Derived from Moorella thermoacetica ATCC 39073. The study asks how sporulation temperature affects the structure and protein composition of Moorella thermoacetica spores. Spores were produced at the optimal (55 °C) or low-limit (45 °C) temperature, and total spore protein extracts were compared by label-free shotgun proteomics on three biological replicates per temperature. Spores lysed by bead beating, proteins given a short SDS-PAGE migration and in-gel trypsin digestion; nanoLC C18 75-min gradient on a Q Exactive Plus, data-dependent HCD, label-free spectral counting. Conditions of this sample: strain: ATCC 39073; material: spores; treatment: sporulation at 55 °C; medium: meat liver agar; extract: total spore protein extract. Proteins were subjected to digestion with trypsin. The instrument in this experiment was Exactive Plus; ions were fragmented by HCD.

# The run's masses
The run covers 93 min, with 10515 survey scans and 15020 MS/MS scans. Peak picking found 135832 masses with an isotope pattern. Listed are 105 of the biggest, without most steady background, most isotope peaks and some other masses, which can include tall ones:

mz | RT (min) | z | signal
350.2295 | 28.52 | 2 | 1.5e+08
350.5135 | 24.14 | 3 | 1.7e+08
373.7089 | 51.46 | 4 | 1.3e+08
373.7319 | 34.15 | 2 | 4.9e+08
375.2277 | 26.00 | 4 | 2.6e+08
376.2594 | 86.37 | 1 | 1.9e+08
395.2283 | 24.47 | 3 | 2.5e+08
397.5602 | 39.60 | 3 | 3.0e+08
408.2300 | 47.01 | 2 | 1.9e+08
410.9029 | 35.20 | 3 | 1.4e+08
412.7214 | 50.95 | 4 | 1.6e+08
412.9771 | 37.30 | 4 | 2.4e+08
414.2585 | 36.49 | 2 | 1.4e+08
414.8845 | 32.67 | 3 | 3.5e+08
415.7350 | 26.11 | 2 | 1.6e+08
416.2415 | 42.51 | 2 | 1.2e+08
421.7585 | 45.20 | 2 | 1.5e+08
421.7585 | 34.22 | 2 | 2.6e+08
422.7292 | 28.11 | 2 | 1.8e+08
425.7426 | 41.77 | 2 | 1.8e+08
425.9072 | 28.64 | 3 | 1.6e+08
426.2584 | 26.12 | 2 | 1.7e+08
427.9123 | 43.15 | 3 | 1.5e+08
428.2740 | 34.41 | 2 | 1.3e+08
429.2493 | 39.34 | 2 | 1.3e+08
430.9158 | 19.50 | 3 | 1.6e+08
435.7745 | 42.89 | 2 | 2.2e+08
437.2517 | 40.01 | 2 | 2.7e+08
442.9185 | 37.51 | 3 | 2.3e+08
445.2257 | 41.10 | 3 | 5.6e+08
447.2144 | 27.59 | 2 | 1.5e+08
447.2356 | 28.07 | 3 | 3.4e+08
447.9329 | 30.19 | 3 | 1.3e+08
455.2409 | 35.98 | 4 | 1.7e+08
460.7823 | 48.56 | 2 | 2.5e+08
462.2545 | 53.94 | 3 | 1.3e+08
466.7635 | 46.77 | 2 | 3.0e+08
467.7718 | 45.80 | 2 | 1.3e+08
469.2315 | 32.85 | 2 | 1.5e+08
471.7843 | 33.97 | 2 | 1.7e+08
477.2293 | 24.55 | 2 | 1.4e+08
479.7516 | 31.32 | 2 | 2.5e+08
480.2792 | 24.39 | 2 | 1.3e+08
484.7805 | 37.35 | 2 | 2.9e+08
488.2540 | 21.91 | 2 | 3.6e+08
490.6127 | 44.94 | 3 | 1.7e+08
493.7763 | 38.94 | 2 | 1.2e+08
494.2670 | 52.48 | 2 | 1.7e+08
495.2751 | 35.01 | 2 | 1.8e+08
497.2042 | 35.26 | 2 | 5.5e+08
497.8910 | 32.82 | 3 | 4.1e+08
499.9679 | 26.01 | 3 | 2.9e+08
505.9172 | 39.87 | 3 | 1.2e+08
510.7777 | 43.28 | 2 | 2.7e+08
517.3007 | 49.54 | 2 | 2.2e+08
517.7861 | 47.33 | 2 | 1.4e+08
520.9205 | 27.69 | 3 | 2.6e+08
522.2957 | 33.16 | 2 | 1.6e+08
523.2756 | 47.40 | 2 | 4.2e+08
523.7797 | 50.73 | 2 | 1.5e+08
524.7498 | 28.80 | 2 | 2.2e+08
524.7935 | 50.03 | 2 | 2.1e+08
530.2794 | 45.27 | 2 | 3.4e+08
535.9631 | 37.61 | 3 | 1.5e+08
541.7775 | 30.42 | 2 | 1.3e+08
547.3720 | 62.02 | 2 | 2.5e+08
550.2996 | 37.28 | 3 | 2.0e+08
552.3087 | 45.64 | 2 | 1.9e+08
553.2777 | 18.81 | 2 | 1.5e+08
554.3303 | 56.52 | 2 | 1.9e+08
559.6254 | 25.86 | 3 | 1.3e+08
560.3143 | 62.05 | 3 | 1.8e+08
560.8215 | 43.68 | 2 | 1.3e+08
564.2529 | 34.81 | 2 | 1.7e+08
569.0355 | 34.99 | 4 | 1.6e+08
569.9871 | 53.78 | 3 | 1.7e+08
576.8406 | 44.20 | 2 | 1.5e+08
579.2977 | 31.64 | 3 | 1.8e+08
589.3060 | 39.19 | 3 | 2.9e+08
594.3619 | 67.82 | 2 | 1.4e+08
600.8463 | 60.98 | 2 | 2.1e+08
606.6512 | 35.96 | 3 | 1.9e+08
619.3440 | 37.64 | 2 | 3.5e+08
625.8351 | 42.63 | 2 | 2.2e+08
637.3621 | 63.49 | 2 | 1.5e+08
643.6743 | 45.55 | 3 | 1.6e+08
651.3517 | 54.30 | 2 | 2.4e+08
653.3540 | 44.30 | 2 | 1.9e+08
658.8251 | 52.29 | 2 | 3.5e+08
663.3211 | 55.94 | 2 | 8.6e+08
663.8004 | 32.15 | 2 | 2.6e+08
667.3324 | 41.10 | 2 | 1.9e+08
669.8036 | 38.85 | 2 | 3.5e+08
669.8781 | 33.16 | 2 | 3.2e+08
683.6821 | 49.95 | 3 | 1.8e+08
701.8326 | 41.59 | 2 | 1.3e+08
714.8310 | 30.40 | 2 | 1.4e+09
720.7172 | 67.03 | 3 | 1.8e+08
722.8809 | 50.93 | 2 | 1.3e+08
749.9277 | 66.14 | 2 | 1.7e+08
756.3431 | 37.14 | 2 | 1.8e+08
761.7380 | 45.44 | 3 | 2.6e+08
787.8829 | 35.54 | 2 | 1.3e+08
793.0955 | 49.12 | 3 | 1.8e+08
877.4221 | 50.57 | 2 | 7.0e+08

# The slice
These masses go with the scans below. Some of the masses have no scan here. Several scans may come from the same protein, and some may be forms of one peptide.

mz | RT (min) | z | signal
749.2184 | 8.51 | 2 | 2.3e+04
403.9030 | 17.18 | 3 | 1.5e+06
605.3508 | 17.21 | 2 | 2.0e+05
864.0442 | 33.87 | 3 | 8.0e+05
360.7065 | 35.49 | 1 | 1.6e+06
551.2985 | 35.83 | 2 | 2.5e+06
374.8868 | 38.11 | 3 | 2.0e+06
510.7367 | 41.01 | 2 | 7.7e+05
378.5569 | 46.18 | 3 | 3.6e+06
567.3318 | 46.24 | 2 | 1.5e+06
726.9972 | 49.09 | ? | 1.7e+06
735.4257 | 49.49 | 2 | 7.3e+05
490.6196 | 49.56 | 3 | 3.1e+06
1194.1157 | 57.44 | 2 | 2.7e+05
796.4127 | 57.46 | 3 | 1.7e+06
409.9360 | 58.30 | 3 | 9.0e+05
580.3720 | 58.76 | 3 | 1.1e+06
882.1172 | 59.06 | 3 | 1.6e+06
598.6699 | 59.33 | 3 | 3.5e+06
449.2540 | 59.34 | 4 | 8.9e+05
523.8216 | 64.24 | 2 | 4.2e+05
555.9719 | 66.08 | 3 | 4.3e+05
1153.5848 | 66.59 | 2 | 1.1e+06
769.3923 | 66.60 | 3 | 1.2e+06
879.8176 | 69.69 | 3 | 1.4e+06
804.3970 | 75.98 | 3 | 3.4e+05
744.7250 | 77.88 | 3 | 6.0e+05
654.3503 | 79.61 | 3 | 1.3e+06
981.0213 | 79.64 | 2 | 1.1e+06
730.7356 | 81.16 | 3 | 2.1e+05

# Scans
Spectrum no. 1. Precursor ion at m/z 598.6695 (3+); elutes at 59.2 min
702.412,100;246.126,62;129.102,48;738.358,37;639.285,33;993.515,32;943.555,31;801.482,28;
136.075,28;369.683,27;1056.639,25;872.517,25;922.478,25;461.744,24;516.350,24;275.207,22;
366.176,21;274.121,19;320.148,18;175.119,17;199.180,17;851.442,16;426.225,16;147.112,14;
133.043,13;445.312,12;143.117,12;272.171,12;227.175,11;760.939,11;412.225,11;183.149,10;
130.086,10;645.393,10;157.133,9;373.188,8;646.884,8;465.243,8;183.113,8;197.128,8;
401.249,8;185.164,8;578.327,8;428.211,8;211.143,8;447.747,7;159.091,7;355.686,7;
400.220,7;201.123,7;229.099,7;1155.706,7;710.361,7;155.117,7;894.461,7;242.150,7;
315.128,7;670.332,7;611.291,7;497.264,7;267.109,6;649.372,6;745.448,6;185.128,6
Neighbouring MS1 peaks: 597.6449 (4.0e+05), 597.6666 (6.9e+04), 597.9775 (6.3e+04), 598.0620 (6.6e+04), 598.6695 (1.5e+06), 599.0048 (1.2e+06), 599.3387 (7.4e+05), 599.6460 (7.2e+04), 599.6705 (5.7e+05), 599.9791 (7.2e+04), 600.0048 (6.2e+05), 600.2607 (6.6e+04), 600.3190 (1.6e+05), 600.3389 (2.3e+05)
Possible sequences: {"C(cam)LVEHVLAAVGEAGIKK": 0.99}
Peak labels: y1 at 147.112; y2 at 275.207; y4 at 445.312; y5 at 516.350; y6 at 645.393; y7 at 702.412; y8 at 801.482; y9 at 872.517; y10 at 943.555; y11 at 1056.639; y12 at 1155.706; y13^2 at 646.884; y15^2 at 760.939; b2 at 274.121; b3 at 373.188; b5 at 639.285; b5^2 at 320.148; b6 at 738.358; b6^2 at 369.683; b7 at 851.442; b7^2 at 426.225; b8 at 922.478; b8^2 at 461.744; b9 at 993.515; b9^2 at 497.264; y1-H2O at 129.102; y1-NH3 at 130.086; a1 at 133.043; a2 at 246.126; a5 at 611.291; a6 at 710.361; internal LA-CO at 157.133; internal LA at 185.128; internal AAV at 242.150; internal EH at 267.109; internal GEAG at 315.128; internal VEH at 366.176; internal VEHV at 465.243

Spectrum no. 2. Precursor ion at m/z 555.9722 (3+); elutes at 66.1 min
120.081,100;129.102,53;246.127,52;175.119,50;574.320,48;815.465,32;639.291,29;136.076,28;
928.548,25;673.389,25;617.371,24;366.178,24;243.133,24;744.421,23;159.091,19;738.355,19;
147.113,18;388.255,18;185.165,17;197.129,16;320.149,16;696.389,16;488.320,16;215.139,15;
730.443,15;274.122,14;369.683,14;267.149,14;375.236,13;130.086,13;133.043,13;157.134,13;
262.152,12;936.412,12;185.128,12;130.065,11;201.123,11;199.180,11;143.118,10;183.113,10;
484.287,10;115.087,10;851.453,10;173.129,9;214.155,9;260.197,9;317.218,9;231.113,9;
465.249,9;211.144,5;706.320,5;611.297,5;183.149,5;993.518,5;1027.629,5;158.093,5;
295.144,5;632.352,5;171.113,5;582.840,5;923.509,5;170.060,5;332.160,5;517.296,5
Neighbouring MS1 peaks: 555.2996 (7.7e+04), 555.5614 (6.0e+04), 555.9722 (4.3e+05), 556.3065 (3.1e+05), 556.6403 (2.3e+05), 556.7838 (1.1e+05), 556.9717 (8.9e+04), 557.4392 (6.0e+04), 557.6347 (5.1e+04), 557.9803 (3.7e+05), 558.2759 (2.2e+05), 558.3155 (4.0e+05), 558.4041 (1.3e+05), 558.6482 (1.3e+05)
Against scan 1, this peptide measures about 128.09 Da lighter. Shared peaks include that scan's b2, b5, b5^2, b6, b6^2, b9 and y1. Shifted by that mass: scan 1's y4 to 317.218 (y3 here), y5 to 388.255 (y4 here), y6 to 517.296 (y5 here), y7 to 574.320 (y6 here), y8 to 673.389 (y7 here).
Possible sequences: {"C(cam)LVEHVLAAVGEAGIK": 0.99}
Peak labels: y1 at 147.113; y2 at 260.197; y3 at 317.218; y4 at 388.255; y5 at 517.296; y6 at 574.320; y7 at 673.389; y8 at 744.421; y9 at 815.465; y10 at 928.548; y12^2 at 582.840; b2 at 274.122; b5 at 639.291; b5^2 at 320.149; b6 at 738.355; b6^2 at 369.683; b9 at 993.518; y1-H2O at 129.102; y1-NH3 at 130.086; a1 at 133.043; a2 at 246.127; a5 at 611.297; internal VEH at 366.178; internal VEHV at 465.249

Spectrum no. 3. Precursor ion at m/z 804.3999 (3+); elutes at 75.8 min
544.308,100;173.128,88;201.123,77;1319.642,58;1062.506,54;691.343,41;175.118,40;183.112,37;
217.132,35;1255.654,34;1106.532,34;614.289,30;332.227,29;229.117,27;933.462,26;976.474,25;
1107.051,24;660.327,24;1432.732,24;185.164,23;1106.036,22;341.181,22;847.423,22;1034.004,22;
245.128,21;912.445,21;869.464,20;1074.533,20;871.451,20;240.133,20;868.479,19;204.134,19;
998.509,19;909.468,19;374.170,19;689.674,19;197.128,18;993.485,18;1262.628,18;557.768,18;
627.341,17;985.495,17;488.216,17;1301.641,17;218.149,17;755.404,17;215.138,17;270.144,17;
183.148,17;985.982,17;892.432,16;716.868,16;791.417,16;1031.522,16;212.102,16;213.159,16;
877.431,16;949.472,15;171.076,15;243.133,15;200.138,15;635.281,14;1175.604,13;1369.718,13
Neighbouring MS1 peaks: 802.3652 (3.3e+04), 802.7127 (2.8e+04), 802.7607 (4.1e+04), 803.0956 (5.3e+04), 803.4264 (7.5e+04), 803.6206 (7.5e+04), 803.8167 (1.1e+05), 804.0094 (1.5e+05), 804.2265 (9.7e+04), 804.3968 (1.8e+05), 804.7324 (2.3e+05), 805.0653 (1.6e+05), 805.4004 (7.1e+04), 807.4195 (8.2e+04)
Possible sequences: {"VTSGPFENFIGSIEEIM(ox)PDKGK": 0.99}
Peak labels: y2 at 204.134; y3 at 332.227; y5 at 544.308; y6 at 691.343; y8 at 933.462; y9 at 1062.506; y10 at 1175.604; y11 at 1262.628; y12 at 1319.642; y12^2 at 660.327; y13 at 1432.732; y13^2 at 716.868; y15^2 at 847.423; y18^2 at 1034.004; y20^2 at 1106.036; b2 at 201.123; y6-CH4SO at 627.341; y8-CH4SO at 869.464; y9-CH4SO at 998.509; y12-CH4SO at 1255.654; y12-H2O at 1301.641; y17-H2O^2 at 976.474; b2-H2O at 183.112; b3-H2O at 270.144; b10-H2O at 1074.533; a2 at 173.128; internal IE-CO at 215.138; internal PF-CO at 217.132; internal IE at 243.133; internal PF at 245.128; internal PDK at 341.181; internal PFE at 374.170; internal PFEN at 488.216; internal PFENF at 635.281; y20^2 13C at 1106.532

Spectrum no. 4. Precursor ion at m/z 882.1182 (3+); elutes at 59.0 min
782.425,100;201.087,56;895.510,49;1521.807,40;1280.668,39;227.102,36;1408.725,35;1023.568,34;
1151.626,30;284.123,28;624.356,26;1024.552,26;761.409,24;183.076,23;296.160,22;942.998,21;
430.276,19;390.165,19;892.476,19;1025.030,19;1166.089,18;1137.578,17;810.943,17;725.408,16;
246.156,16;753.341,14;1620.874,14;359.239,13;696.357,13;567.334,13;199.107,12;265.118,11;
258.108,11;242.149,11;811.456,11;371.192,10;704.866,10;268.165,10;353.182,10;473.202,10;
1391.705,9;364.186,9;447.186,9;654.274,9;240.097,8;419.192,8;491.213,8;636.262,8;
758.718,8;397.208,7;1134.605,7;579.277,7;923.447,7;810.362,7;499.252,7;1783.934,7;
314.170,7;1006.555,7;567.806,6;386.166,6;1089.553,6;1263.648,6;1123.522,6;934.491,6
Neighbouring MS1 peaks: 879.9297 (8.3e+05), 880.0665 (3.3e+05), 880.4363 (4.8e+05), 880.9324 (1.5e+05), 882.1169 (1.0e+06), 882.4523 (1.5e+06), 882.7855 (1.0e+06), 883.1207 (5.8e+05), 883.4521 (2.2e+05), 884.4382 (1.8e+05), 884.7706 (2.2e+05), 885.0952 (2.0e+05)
Possible sequences: {"EALGPEYTYVLQEQQLGTGHALAR": 0.99}
Peak labels: y2 at 246.156; y3 at 359.239; y4 at 430.276; y5 at 567.334; y6 at 624.356; y7 at 725.408; y8 at 782.425; y9 at 895.510; y10 at 1023.568; y11 at 1151.626; y12 at 1280.668; y13 at 1408.725; y13^2 at 704.866; y14 at 1521.807; y14^2 at 761.409; y15 at 1620.874; y15^2 at 810.943; y16 at 1783.934; y16^2 at 892.476; y17^2 at 942.998; y20^2 at 1137.578; y21^2 at 1166.089; b2 at 201.087; b3 at 314.170; b4 at 371.192; b10 at 1123.522; y11-NH3 at 1134.605; y11-NH3^2 at 567.806; y12-NH3 at 1263.648; y13-NH3 at 1391.705; y13-NH3^2 at 696.357; y17-NH3^2 at 934.491; b2-H2O at 183.076; b3-H2O at 296.160; b4-H2O at 353.182; b6-H2O at 579.277; internal PE-CO at 199.107; internal PE at 227.102; internal QE-H2O at 240.097; internal LQ at 242.149; internal QE at 258.108; internal YT at 265.118; internal LGP at 268.165; internal GPE at 284.123; internal TYV at 364.186; internal QEQ at 386.166; internal PEY at 390.165; internal LGPE at 397.208; internal GPEY at 447.186; internal PEYT at 491.213; internal LQEQ at 499.252; internal PEYTY at 654.274; internal PEYTYV at 753.341

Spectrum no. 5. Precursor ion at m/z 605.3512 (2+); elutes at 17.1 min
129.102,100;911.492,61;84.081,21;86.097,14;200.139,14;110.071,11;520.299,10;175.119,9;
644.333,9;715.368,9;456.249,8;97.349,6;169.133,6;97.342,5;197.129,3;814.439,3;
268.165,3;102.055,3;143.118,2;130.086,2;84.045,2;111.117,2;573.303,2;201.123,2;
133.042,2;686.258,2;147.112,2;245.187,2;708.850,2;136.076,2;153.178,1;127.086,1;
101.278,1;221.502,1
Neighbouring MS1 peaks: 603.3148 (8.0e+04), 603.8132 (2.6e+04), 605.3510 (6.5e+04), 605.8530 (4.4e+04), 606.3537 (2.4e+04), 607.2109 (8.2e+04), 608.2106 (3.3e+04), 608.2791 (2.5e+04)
Possible sequences: {"VAKPVAPETAAR": 0.99}
Peak labels: y1 at 175.119; y6 at 644.333; y7 at 715.368; y8 at 814.439; y9 at 911.492; y9^2 at 456.249; y10^2 at 520.299; a2 at 143.118; internal PVA at 268.165; E-H2O immonium at 84.045; K-NH3 immonium at 84.081; E immonium at 102.055

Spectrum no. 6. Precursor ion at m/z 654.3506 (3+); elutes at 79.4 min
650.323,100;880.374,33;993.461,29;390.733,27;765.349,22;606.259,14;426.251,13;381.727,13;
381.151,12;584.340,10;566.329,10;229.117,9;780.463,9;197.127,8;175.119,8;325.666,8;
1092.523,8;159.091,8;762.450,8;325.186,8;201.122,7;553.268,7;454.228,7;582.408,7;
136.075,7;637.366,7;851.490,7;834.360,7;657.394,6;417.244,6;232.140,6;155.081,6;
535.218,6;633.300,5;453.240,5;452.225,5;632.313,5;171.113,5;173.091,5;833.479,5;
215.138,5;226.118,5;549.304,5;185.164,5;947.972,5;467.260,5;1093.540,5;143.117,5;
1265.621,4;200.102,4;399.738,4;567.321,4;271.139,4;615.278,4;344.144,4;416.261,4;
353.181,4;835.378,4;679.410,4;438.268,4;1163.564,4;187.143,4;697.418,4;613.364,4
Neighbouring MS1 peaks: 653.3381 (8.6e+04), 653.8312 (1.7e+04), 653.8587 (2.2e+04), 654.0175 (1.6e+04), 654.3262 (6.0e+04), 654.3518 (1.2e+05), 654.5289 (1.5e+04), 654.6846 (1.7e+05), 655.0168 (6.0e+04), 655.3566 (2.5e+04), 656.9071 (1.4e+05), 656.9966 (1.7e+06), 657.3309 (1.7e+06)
Possible sequences: {"QAAVTILTAVLDDPTGYGR": 0.99}
Peak labels: y1 at 175.119; y2 at 232.140; y4 at 452.225; y5 at 553.268; y6 at 650.323; y6^2 at 325.666; y7 at 765.349; y8 at 880.374; y9 at 993.461; y10 at 1092.523; y11 at 1163.564; b2 at 200.102; b3 at 271.139; b6 at 584.340; b7 at 697.418; y6-H2O at 632.313; y6-NH3 at 633.300; b4-NH3 at 353.181; b5-H2O at 453.240; b5-NH3 at 454.228; b6-H2O at 566.329; b7-H2O at 679.410; b8-H2O at 780.463; b9-H2O at 851.490; internal AV-CO at 143.117; internal TA-H2O at 155.081; internal AV at 171.113; internal TA at 173.091; internal TI-CO at 187.143; internal TI-H2O at 197.127; internal VT at 201.122; internal TI at 215.138; internal LD at 229.117; internal LDD at 344.144; Y immonium at 136.075

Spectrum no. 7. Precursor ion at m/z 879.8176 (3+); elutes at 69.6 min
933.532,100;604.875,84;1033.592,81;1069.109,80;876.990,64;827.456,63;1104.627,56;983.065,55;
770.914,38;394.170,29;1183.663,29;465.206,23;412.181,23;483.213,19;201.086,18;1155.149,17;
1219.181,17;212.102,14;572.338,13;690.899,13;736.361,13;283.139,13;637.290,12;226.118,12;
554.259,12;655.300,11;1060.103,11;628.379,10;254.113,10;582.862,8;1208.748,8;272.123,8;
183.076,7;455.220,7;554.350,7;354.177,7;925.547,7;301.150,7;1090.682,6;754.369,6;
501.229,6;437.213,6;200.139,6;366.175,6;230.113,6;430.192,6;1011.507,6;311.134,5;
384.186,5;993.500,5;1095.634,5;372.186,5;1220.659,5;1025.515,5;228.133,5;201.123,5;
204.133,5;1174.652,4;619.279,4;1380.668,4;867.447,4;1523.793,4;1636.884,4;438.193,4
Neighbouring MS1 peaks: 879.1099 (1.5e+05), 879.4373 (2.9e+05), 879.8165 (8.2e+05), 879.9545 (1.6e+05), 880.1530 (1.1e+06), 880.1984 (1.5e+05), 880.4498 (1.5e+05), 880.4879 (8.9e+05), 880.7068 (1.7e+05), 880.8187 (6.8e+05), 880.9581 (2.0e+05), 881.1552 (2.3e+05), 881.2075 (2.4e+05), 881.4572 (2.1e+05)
Possible sequences: {"EAAGTAATVLVLC(cam)GDTPLLRPATLAR": 0.99}
Peak labels: y6 at 628.379; y10^2 at 554.350; y11 at 1208.748; y11^2 at 604.875; y13^2 at 690.899; y14^2 at 770.914; y15^2 at 827.456; y16^2 at 876.990; y17^2 at 933.532; y18^2 at 983.065; y19^2 at 1033.592; y20^2 at 1069.109; y21^2 at 1104.627; y22^2 at 1155.149; y23^2 at 1183.663; y24^2 at 1219.181; b2 at 201.086; b3 at 272.123; b5 at 430.192; b6 at 501.229; y14-NH3 at 1523.793; y15-NH3 at 1636.884; y20-H2O^2 at 1060.103; y23-H2O^2 at 1174.652; b2-H2O at 183.076; b3-H2O at 254.113; b4-H2O at 311.134; b5-H2O at 412.181; b7-H2O at 554.259; b8-H2O at 655.300; b9-H2O at 754.369; b10-H2O at 867.447; internal TV at 201.123; internal AGT-H2O at 212.102; internal AGT at 230.113; internal AAGT at 301.150

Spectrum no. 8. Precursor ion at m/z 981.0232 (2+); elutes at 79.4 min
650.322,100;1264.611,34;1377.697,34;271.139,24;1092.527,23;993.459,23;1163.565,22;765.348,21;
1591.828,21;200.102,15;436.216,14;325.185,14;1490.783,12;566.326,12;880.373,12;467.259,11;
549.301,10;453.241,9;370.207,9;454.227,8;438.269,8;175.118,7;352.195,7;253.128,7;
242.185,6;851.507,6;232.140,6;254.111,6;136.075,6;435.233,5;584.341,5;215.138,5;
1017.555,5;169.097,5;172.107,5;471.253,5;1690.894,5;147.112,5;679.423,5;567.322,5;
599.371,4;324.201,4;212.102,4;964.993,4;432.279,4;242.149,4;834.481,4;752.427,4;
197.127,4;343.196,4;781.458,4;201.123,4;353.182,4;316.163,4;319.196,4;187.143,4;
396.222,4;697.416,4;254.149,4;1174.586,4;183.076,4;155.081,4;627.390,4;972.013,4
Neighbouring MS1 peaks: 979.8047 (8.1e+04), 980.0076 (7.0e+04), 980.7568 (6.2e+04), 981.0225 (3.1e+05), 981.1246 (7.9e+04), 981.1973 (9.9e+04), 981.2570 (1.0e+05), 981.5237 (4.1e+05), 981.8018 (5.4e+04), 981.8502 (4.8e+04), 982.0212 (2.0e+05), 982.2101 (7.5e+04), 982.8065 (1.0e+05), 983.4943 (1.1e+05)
The same neutral mass as scan 6, in a different charge state and at about the same time. Shared peaks include scan 6's y1, y2, y6, y7, y8, y9, y10 and y11.
Possible sequences: {"QAAVTILTAVLDDPTGYGR": 0.99}
Peak labels: y1 at 175.118; y2 at 232.140; y6 at 650.322; y7 at 765.348; y8 at 880.373; y9 at 993.459; y10 at 1092.527; y11 at 1163.565; y12 at 1264.611; y13 at 1377.697; y14 at 1490.783; y15 at 1591.828; y16 at 1690.894; b2 at 200.102; b3 at 271.139; b4 at 370.207; b5 at 471.253; b6 at 584.341; b7 at 697.416; b2-NH3 at 183.076; b3-H2O at 253.128; b3-NH3 at 254.111; b4-H2O at 352.195; b4-NH3 at 353.182; b5-H2O at 453.241; b5-NH3 at 454.227; b6-H2O at 566.326; a2 at 172.107; precursor-H2O^2 at 972.013; internal TI-CO at 187.143; internal TI-H2O at 197.127; internal VT at 201.123; internal TI at 215.138; internal AAV at 242.149; internal AAVT at 343.196; Y immonium at 136.075

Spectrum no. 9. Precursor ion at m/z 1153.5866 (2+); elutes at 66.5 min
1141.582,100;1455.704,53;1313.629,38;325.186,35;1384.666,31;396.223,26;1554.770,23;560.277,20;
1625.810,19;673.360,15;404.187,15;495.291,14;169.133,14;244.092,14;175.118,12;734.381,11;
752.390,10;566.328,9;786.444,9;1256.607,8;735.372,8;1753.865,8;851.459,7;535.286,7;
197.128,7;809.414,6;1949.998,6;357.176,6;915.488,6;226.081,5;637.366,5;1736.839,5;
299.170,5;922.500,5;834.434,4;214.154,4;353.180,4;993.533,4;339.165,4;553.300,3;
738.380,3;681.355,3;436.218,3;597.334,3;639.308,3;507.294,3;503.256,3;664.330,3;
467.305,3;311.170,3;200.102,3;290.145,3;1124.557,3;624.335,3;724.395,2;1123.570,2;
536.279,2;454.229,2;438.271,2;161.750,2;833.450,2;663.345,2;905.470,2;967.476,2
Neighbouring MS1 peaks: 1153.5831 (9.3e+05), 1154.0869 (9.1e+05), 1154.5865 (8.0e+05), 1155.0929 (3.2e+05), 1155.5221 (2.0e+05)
Possible sequences: {"ENLPVQAVAAGDPEEILGVNDR": 0.99}
Peak labels: y1 at 175.118; y2 at 290.145; y3 at 404.187; y4 at 503.256; y5 at 560.277; y6 at 673.360; y7 at 786.444; y8 at 915.488; y10 at 1141.582; y11 at 1256.607; y12 at 1313.629; y13 at 1384.666; y14 at 1455.704; y15 at 1554.770; y16 at 1625.810; y17 at 1753.865; y19 at 1949.998; b2 at 244.092; b3 at 357.176; b4 at 454.229; b5 at 553.300; b6 at 681.355; b7 at 752.390; b8 at 851.459; b9 at 922.500; b10 at 993.533; y10-H2O at 1123.570; y10-NH3 at 1124.557; y17-NH3 at 1736.839; b2-H2O at 226.081; b3-H2O at 339.165; b4-H2O at 436.218; b5-H2O at 535.286; b6-H2O at 663.345; b6-NH3 at 664.330; b7-H2O at 734.381; b7-NH3 at 735.372; b8-H2O at 833.450; b8-NH3 at 834.434; b9-NH3 at 905.470; a7 at 724.395; internal PV-CO at 169.133; internal PV at 197.128; internal QA at 200.102; internal VQA at 299.170; internal NLP at 325.186; internal PVQA at 396.223; internal LPVQ at 438.271; internal PVQAV at 495.291; internal PVQAVA at 566.328

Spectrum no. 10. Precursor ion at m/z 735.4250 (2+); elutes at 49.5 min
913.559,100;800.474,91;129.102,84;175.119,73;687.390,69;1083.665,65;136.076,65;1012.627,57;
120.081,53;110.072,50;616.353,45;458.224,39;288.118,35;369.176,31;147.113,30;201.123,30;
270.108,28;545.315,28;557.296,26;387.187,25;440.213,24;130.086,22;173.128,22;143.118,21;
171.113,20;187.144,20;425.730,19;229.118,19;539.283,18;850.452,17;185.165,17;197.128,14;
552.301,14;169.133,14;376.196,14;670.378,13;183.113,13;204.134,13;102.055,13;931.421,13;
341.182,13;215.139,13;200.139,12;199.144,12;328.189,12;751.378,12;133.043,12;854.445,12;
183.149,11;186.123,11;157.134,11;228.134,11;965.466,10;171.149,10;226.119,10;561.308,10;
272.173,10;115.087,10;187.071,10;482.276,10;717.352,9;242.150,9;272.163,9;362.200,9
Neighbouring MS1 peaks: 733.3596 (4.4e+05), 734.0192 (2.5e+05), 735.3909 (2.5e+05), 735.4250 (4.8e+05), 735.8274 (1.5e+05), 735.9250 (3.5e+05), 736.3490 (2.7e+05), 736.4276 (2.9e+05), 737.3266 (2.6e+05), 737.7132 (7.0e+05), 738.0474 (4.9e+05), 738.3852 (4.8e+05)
Possible sequences: {"ADTVAVILAAGQGKR": 0.99}
Peak labels: y1 at 175.119; y5 at 545.315; y6 at 616.353; y7 at 687.390; y8 at 800.474; y9 at 913.559; y10 at 1012.627; y11 at 1083.665; b2 at 187.071; b3 at 288.118; b4 at 387.187; b5 at 458.224; b6 at 557.296; b7 at 670.378; b3-H2O at 270.108; b4-H2O at 369.176; b5-H2O at 440.213; b6-H2O at 539.283; internal VA-CO at 143.118; internal VA at 171.113; internal TV-CO at 173.128; internal TV-H2O at 183.113; internal GK at 186.123; internal TV at 201.123; internal TVA at 272.163

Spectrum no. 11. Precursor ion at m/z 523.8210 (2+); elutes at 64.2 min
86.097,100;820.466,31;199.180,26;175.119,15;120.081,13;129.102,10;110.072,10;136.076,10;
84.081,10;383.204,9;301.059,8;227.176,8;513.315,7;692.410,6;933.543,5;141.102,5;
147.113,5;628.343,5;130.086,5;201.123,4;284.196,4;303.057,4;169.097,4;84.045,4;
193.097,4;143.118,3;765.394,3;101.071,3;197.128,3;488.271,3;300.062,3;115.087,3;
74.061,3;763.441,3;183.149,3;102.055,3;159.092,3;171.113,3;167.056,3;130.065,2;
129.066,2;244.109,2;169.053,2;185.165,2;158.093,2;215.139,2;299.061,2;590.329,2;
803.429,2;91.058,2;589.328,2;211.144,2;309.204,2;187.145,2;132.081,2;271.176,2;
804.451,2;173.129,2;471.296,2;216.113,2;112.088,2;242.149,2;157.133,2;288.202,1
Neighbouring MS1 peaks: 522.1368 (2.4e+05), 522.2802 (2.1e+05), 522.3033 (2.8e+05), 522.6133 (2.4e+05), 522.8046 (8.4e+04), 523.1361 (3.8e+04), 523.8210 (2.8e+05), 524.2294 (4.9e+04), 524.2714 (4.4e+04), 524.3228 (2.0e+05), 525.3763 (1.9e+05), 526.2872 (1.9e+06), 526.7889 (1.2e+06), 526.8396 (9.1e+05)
Possible sequences: {"ILGAGFSLLR": 0.99}
Peak labels: y1 at 175.119; y2 at 288.202; y6 at 692.410; y7 at 763.441; y8 at 820.466; y9 at 933.543; b2 at 227.176; b3 at 284.196; y1-NH3 at 158.093; y2-NH3 at 271.176; y4-NH3 at 471.296; y8-NH3 at 803.429; b7-H2O at 628.343; a2 at 199.180; internal GA-CO at 101.071; internal GA at 129.066; internal LG-CO at 143.118; internal LG at 171.113; internal SL-CO at 173.129; internal SL at 201.123; internal LGA at 242.149; L/I immonium at 86.097; R-NH3 immonium at 112.088; F immonium at 120.081

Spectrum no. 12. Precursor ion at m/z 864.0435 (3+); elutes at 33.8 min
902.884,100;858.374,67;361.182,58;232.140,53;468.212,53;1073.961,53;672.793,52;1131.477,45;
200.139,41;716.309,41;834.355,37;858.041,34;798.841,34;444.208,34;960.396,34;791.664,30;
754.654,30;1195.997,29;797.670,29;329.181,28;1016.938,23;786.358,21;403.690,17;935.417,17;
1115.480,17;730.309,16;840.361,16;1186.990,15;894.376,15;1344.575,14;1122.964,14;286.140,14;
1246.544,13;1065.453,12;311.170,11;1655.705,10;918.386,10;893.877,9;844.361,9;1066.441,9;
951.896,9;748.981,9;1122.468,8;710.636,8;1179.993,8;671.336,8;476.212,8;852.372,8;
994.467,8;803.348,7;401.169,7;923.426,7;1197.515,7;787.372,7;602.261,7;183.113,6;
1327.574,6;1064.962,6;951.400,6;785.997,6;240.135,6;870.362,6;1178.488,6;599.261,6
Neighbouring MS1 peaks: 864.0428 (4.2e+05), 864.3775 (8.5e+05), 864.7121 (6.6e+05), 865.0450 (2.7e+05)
Possible sequences: no reliable match

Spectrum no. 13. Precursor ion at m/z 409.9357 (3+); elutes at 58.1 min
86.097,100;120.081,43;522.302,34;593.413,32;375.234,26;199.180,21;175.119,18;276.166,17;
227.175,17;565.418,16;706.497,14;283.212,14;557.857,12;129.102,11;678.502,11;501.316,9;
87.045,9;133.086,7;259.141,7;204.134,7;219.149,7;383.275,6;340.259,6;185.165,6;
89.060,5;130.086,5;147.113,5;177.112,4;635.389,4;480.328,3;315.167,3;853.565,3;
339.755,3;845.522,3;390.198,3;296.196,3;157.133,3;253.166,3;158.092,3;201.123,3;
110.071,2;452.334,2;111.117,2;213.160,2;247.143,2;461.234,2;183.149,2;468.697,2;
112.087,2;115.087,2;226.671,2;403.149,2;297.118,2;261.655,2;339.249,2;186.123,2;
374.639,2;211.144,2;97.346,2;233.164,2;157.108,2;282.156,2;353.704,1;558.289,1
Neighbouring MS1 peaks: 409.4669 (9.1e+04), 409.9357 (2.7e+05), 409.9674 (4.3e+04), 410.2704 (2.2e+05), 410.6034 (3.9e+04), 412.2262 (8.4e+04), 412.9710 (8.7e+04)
Possible sequences: {"LIRPLLFVTR": 0.99}
Peak labels: y1 at 175.119; y2 at 276.166; y3 at 375.234; y4 at 522.302; y4^2 at 261.655; y5 at 635.389; y7 at 845.522; y8^2 at 501.316; y9^2 at 557.857; b2 at 227.175; b3 at 383.275; b4 at 480.328; b5 at 593.413; b6 at 706.497; b7 at 853.565; y1-H2O at 157.108; y1-NH3 at 158.092; y2-NH3 at 259.141; a2 at 199.180; a4 at 452.334; a5 at 565.418; a6 at 678.502; internal PL-CO at 183.149; internal VT at 201.123; internal PL at 211.144; internal FV-CO at 219.149; internal FV at 247.143; L/I immonium at 86.097; R-NH3 immonium at 112.087; F immonium at 120.081

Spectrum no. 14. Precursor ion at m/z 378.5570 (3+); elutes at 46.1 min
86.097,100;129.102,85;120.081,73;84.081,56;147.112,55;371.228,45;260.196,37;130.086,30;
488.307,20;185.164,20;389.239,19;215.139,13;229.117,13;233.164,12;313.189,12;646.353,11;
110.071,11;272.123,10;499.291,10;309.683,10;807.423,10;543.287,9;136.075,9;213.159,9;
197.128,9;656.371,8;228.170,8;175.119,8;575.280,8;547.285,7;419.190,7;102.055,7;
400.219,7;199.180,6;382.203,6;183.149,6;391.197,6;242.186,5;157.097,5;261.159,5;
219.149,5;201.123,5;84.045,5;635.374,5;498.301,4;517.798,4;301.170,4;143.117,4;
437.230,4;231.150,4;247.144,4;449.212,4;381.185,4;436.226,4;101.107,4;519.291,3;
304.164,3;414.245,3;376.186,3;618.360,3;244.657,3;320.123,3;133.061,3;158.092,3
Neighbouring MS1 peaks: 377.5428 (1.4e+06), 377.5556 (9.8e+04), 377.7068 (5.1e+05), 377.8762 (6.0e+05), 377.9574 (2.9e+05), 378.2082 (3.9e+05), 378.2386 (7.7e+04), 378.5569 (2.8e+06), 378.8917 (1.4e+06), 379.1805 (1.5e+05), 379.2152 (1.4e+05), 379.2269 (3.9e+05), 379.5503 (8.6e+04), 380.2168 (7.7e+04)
Possible sequences: {"VKVGDFVEIK": 0.99}
Peak labels: y1 at 147.112; y2 at 260.196; y3 at 389.239; y4 at 488.307; y4^2 at 244.657; y5 at 635.374; y7 at 807.423; y9^2 at 517.798; b2 at 228.170; b5 at 499.291; b6 at 646.353; y1-H2O at 129.102; y1-NH3 at 130.086; y2-H2O at 242.186; y3-H2O at 371.228; a6 at 618.360; internal VG at 157.097; internal VE-CO at 201.123; internal FV-CO at 219.149; internal VE at 229.117; internal FV at 247.144; internal VGD at 272.123; internal GDF at 320.123; internal FVE at 376.186; internal KVGD at 400.219; internal VGDF at 419.190; E-H2O immonium at 84.045; K-NH3 immonium at 84.081; L/I immonium at 86.097; K immonium at 101.107; E immonium at 102.055; F immonium at 120.081

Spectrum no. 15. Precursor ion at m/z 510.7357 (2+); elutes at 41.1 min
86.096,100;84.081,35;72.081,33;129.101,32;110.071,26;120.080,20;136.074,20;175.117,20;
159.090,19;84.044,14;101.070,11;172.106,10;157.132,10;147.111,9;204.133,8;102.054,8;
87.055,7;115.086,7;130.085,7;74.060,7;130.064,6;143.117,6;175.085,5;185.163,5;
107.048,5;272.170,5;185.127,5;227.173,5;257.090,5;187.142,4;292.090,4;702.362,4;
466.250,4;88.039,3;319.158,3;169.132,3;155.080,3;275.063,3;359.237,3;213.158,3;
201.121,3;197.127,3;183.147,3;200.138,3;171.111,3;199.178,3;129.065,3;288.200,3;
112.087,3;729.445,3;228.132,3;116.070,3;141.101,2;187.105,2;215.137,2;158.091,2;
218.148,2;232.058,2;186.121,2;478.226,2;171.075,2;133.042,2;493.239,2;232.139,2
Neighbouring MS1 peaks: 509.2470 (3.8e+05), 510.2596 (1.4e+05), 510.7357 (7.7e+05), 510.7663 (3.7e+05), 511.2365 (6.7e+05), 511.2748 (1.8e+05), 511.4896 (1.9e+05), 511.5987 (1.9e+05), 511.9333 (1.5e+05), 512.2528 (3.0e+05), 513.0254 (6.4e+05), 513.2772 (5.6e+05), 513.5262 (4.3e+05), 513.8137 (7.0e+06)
Possible sequences: not identified

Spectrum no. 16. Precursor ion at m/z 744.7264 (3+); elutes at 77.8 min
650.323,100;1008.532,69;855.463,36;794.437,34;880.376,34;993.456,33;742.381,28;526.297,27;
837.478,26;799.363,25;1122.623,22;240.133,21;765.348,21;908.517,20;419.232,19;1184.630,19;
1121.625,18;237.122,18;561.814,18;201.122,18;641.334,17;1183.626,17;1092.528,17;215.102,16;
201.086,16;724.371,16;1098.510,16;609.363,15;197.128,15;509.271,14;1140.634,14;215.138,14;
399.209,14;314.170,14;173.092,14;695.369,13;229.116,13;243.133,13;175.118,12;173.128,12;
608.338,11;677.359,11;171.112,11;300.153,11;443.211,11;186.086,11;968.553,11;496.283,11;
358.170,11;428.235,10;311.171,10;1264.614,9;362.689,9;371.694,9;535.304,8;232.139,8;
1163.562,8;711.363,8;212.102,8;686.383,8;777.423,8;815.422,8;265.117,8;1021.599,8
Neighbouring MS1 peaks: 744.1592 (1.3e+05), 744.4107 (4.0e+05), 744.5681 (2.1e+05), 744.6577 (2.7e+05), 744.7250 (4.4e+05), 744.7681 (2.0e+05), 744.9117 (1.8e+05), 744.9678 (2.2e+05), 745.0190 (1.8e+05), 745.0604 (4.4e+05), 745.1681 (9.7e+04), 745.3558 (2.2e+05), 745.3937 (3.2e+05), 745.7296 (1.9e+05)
Compared with scan 8, this peptide measures about 271.13 Da heavier. Recurring here: that scan's y2, y6, y7, y8, y9, y10, y11 and y12. Shifted by that mass: scan 8's b4 to 641.334 (b6 here), b5 to 742.381 (b7 here), b6 to 855.463 (b8 here), b7 to 968.553 (b9 here).
Possible sequences: {"DRQAAVTILTAVLDDPTGYGR": 0.99}
Peak labels: y1 at 175.118; y2 at 232.139; y6 at 650.323; y7 at 765.348; y8 at 880.376; y9 at 993.456; y10 at 1092.528; y11 at 1163.562; y12 at 1264.614; b6 at 641.334; b7 at 742.381; b7^2 at 371.694; b8 at 855.463; b8^2 at 428.235; b9 at 968.553; b10^2 at 535.304; b11 at 1140.634; b7-H2O at 724.371; b7-H2O^2 at 362.689; b8-H2O^2 at 419.232; b10-H2O^2 at 526.297; b11-H2O at 1122.623; b11-H2O^2 at 561.814; internal AV at 171.112; internal TA at 173.092; internal VT-CO at 173.128; internal TI-H2O at 197.128; internal VT at 201.122; internal TI at 215.138; internal LD at 229.116; internal VLDD at 443.211

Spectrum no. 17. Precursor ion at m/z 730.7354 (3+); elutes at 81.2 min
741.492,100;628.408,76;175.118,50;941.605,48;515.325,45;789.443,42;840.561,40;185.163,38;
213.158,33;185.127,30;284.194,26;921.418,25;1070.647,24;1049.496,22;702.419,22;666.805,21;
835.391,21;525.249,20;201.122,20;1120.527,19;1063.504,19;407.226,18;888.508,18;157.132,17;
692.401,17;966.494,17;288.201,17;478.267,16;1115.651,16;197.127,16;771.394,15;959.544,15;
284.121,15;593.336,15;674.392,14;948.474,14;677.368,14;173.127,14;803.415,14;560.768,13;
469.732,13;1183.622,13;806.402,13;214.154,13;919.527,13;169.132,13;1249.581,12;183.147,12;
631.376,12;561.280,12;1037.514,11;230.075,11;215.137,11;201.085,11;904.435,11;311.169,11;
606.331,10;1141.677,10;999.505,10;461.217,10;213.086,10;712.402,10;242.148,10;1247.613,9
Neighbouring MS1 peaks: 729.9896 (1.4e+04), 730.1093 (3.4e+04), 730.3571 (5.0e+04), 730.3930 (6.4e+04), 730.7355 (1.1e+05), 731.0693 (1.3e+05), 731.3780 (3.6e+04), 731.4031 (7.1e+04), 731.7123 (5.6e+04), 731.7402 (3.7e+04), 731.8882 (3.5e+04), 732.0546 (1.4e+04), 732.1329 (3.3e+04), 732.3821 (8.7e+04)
Possible sequences: {"IAVGHQAEDQAETVLLNLLR": 0.99}
Peak labels: y1 at 175.118; y2 at 288.201; y4 at 515.325; y5 at 628.408; y6 at 741.492; y7 at 840.561; y8 at 941.605; y9 at 1070.647; y10 at 1141.677; b2 at 185.127; b3 at 284.194; b6 at 606.331; b7 at 677.368; b8 at 806.402; b9^2 at 461.217; b10 at 1049.496; b10^2 at 525.249; b11 at 1120.527; b11^2 at 560.768; b13-H2O^2 at 666.805; a2 at 157.132; internal TV-CO at 173.127; internal VL-CO at 185.163; internal AE at 201.085; internal TV at 201.122; internal VL at 213.158

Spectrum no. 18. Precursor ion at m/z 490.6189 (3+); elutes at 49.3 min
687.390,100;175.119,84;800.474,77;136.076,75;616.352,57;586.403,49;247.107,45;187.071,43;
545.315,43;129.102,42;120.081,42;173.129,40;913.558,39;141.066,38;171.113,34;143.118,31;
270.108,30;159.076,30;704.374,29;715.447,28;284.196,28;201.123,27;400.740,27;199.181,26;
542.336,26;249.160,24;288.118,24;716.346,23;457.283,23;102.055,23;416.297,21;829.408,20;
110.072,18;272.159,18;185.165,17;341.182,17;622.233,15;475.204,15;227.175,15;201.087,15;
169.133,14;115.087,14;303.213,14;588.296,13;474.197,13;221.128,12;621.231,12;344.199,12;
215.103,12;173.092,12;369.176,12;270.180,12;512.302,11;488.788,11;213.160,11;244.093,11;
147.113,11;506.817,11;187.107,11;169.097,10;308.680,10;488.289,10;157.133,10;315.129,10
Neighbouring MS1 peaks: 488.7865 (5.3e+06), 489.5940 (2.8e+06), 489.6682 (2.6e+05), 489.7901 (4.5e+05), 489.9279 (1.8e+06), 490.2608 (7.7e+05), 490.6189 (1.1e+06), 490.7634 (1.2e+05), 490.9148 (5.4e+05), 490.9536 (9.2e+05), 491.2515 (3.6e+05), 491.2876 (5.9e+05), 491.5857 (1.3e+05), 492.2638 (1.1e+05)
Same neutral mass as scan 10, at another charge and at about the same time. Recurring here: that scan's b2, b3, y1, y5, y6, y7, y8 and y9.
Possible sequences: {"ADTVAVILAAGQGKR": 0.99}
Peak labels: y1 at 175.119; y2 at 303.213; y4 at 488.289; y5 at 545.315; y6 at 616.352; y6^2 at 308.680; y7 at 687.390; y7^2 at 344.199; y8 at 800.474; y8^2 at 400.740; y9 at 913.558; y9^2 at 457.283; y10^2 at 506.817; y11^2 at 542.336; b2 at 187.071; b3 at 288.118; b3-H2O at 270.108; b4-H2O at 369.176; a2 at 159.076; internal VA-CO at 143.118; internal VA at 171.113; internal TV-CO at 173.129; internal VI-CO at 185.165; internal IL-CO at 199.181; internal TV at 201.123; internal VI at 213.160; internal IL at 227.175; internal VAV at 270.180; internal TVA at 272.159; internal AVI at 284.196

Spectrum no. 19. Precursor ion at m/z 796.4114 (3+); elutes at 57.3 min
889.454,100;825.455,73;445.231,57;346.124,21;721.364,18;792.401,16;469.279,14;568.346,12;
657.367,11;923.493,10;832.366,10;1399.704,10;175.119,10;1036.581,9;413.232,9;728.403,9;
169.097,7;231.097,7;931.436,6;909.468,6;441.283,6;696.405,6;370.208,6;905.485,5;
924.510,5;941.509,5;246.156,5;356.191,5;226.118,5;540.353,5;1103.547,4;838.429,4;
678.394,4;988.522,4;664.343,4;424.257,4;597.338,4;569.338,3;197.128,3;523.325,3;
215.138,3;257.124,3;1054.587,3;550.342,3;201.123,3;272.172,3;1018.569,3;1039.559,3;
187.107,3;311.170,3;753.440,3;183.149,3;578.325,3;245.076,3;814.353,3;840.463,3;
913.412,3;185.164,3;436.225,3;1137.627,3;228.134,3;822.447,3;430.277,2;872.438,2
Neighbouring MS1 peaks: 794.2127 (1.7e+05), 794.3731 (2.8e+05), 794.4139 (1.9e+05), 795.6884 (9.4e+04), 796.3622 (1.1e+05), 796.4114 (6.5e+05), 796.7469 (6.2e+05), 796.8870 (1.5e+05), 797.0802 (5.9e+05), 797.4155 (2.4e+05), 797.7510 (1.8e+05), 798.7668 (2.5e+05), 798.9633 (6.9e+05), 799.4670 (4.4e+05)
Possible sequences: {"VGAGALVGAGSTITEDVPAGSM(ox)ALAR": 0.99}
Peak labels: y1 at 175.119; y2 at 246.156; y4 at 430.277; y6 at 664.343; y7 at 721.364; y8 at 792.401; y9 at 889.454; y9^2 at 445.231; y10 at 988.522; y11 at 1103.547; b3 at 228.134; b5 at 356.191; b6 at 469.279; b7 at 568.346; b9 at 696.405; b11 at 840.463; b12 at 941.509; b13 at 1054.587; b16 at 1399.704; y7-CH4SO at 657.367; y8-CH4SO at 728.403; y9-CH4SO at 825.455; y9-CH4SO^2 at 413.232; y9-H2O^2 at 436.225; b9-H2O at 678.394; b11-H2O at 822.447; b12-H2O at 923.493; b13-H2O at 1036.581; b14-H2O at 1137.627; a6 at 441.283; a7 at 540.353; internal PA at 169.097; internal VP at 197.128; internal TI at 215.138; internal PAG at 226.118; internal TE at 231.097; internal ED at 245.076; internal GAGA at 257.124; internal TED at 346.124

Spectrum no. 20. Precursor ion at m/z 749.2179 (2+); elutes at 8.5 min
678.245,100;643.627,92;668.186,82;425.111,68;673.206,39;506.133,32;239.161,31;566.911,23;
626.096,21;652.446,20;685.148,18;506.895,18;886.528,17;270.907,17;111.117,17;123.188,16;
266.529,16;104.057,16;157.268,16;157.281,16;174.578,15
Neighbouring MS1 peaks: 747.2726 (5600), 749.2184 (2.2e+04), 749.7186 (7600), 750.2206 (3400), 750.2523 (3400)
Possible sequences: no confident match

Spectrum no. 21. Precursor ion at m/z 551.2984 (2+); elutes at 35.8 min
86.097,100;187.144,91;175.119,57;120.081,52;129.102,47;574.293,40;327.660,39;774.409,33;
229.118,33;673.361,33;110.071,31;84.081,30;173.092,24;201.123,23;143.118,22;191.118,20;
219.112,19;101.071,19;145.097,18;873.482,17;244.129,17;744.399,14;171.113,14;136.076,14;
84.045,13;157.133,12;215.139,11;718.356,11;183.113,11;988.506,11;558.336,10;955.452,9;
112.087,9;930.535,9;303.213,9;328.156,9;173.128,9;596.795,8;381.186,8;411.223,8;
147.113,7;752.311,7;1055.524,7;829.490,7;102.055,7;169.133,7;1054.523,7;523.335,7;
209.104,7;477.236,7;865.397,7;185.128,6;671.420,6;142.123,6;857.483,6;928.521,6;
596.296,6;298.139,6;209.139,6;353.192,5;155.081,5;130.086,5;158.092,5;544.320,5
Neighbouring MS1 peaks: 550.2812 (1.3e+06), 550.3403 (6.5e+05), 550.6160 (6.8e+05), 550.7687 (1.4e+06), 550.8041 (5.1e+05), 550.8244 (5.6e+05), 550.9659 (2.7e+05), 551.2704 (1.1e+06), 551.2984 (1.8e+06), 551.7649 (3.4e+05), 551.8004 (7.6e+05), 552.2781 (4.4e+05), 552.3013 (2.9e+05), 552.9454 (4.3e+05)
Possible sequences: {"IDVTVGENVR": 0.99}
Peak labels: y1 at 175.119; y5 at 574.293; y6 at 673.361; y7 at 774.409; y8 at 873.482; y9 at 988.506; b2 at 229.118; y1-NH3 at 158.092; b4-H2O at 411.223; a2 at 201.123; E-H2O immonium at 84.045; L/I immonium at 86.097; E immonium at 102.055; R-NH3 immonium at 112.087

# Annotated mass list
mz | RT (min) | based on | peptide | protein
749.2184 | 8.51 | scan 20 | unknown | -
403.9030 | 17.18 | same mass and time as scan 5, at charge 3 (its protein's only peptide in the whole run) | VAKPVAPETAAR | PIN domain-containing protein (Q2RM27) (rests on one peptide)
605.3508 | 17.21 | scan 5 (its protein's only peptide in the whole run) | VAKPVAPETAAR | PIN domain-containing protein (Q2RM27) (rests on one peptide)
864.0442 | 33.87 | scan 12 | unknown | -
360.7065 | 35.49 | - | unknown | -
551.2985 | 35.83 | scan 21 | IDVTVGENVR | nusG
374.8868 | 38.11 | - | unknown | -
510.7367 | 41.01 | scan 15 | unknown | -
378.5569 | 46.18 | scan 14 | VKVGDFVEIK | glmU
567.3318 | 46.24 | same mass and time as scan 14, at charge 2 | VKVGDFVEIK | glmU
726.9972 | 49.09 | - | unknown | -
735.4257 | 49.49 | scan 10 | ADTVAVILAAGQGKR | glmU
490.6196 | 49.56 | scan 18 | ADTVAVILAAGQGKR | glmU
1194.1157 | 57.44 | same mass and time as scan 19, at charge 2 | VGAGALVGAGSTITEDVPAGSM(ox)ALAR | glmU
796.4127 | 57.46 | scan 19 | VGAGALVGAGSTITEDVPAGSM(ox)ALAR | glmU
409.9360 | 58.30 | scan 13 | LIRPLLFVTR | tilS
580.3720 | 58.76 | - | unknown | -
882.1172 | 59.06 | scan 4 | EALGPEYTYVLQEQQLGTGHALAR | glmU
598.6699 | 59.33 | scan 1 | C(cam)LVEHVLAAVGEAGIKK | glmU
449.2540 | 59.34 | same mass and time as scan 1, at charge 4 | C(cam)LVEHVLAAVGEAGIKK | glmU
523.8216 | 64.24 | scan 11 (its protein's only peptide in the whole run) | ILGAGFSLLR | DUF2229 domain-containing protein (Q2RHP6) (rests on one peptide)
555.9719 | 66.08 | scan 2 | C(cam)LVEHVLAAVGEAGIK | glmU
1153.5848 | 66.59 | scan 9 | ENLPVQAVAAGDPEEILGVNDR | glmU
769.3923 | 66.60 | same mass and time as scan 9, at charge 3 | ENLPVQAVAAGDPEEILGVNDR | glmU
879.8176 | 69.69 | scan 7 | EAAGTAATVLVLC(cam)GDTPLLRPATLAR | glmU
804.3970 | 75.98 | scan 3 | VTSGPFENFIGSIEEIM(ox)PDKGK | nusG
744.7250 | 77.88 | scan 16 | DRQAAVTILTAVLDDPTGYGR | glmU
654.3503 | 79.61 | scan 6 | QAAVTILTAVLDDPTGYGR | glmU
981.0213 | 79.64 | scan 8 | QAAVTILTAVLDDPTGYGR | glmU
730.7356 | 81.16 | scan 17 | IAVGHQAEDQAETVLLNLLR | tilS

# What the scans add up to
- Scans 1, 2, 4, 6, 7, 8, 9, 10, 14, 16, 18 and 19: 10 peptides of Bifunctional protein GlmU (glmU, Q2RMC5). These scans cover residues 2-16, 32-48, 62-85, 88-113, 120-140, 208-229, 341-350 and 414-439 of its 460 residues.
- Scans 3 and 21: 2 peptides of Transcription termination/antitermination protein NusG (nusG, Q2RFN4). These scans cover residues 119-150 of its 175 residues.
- Scans 13 and 17: 2 peptides of tRNA(Ile)-lysidine synthase (tilS, Q2RM96). These scans cover residues 122-141 and 158-167 of its 455 residues.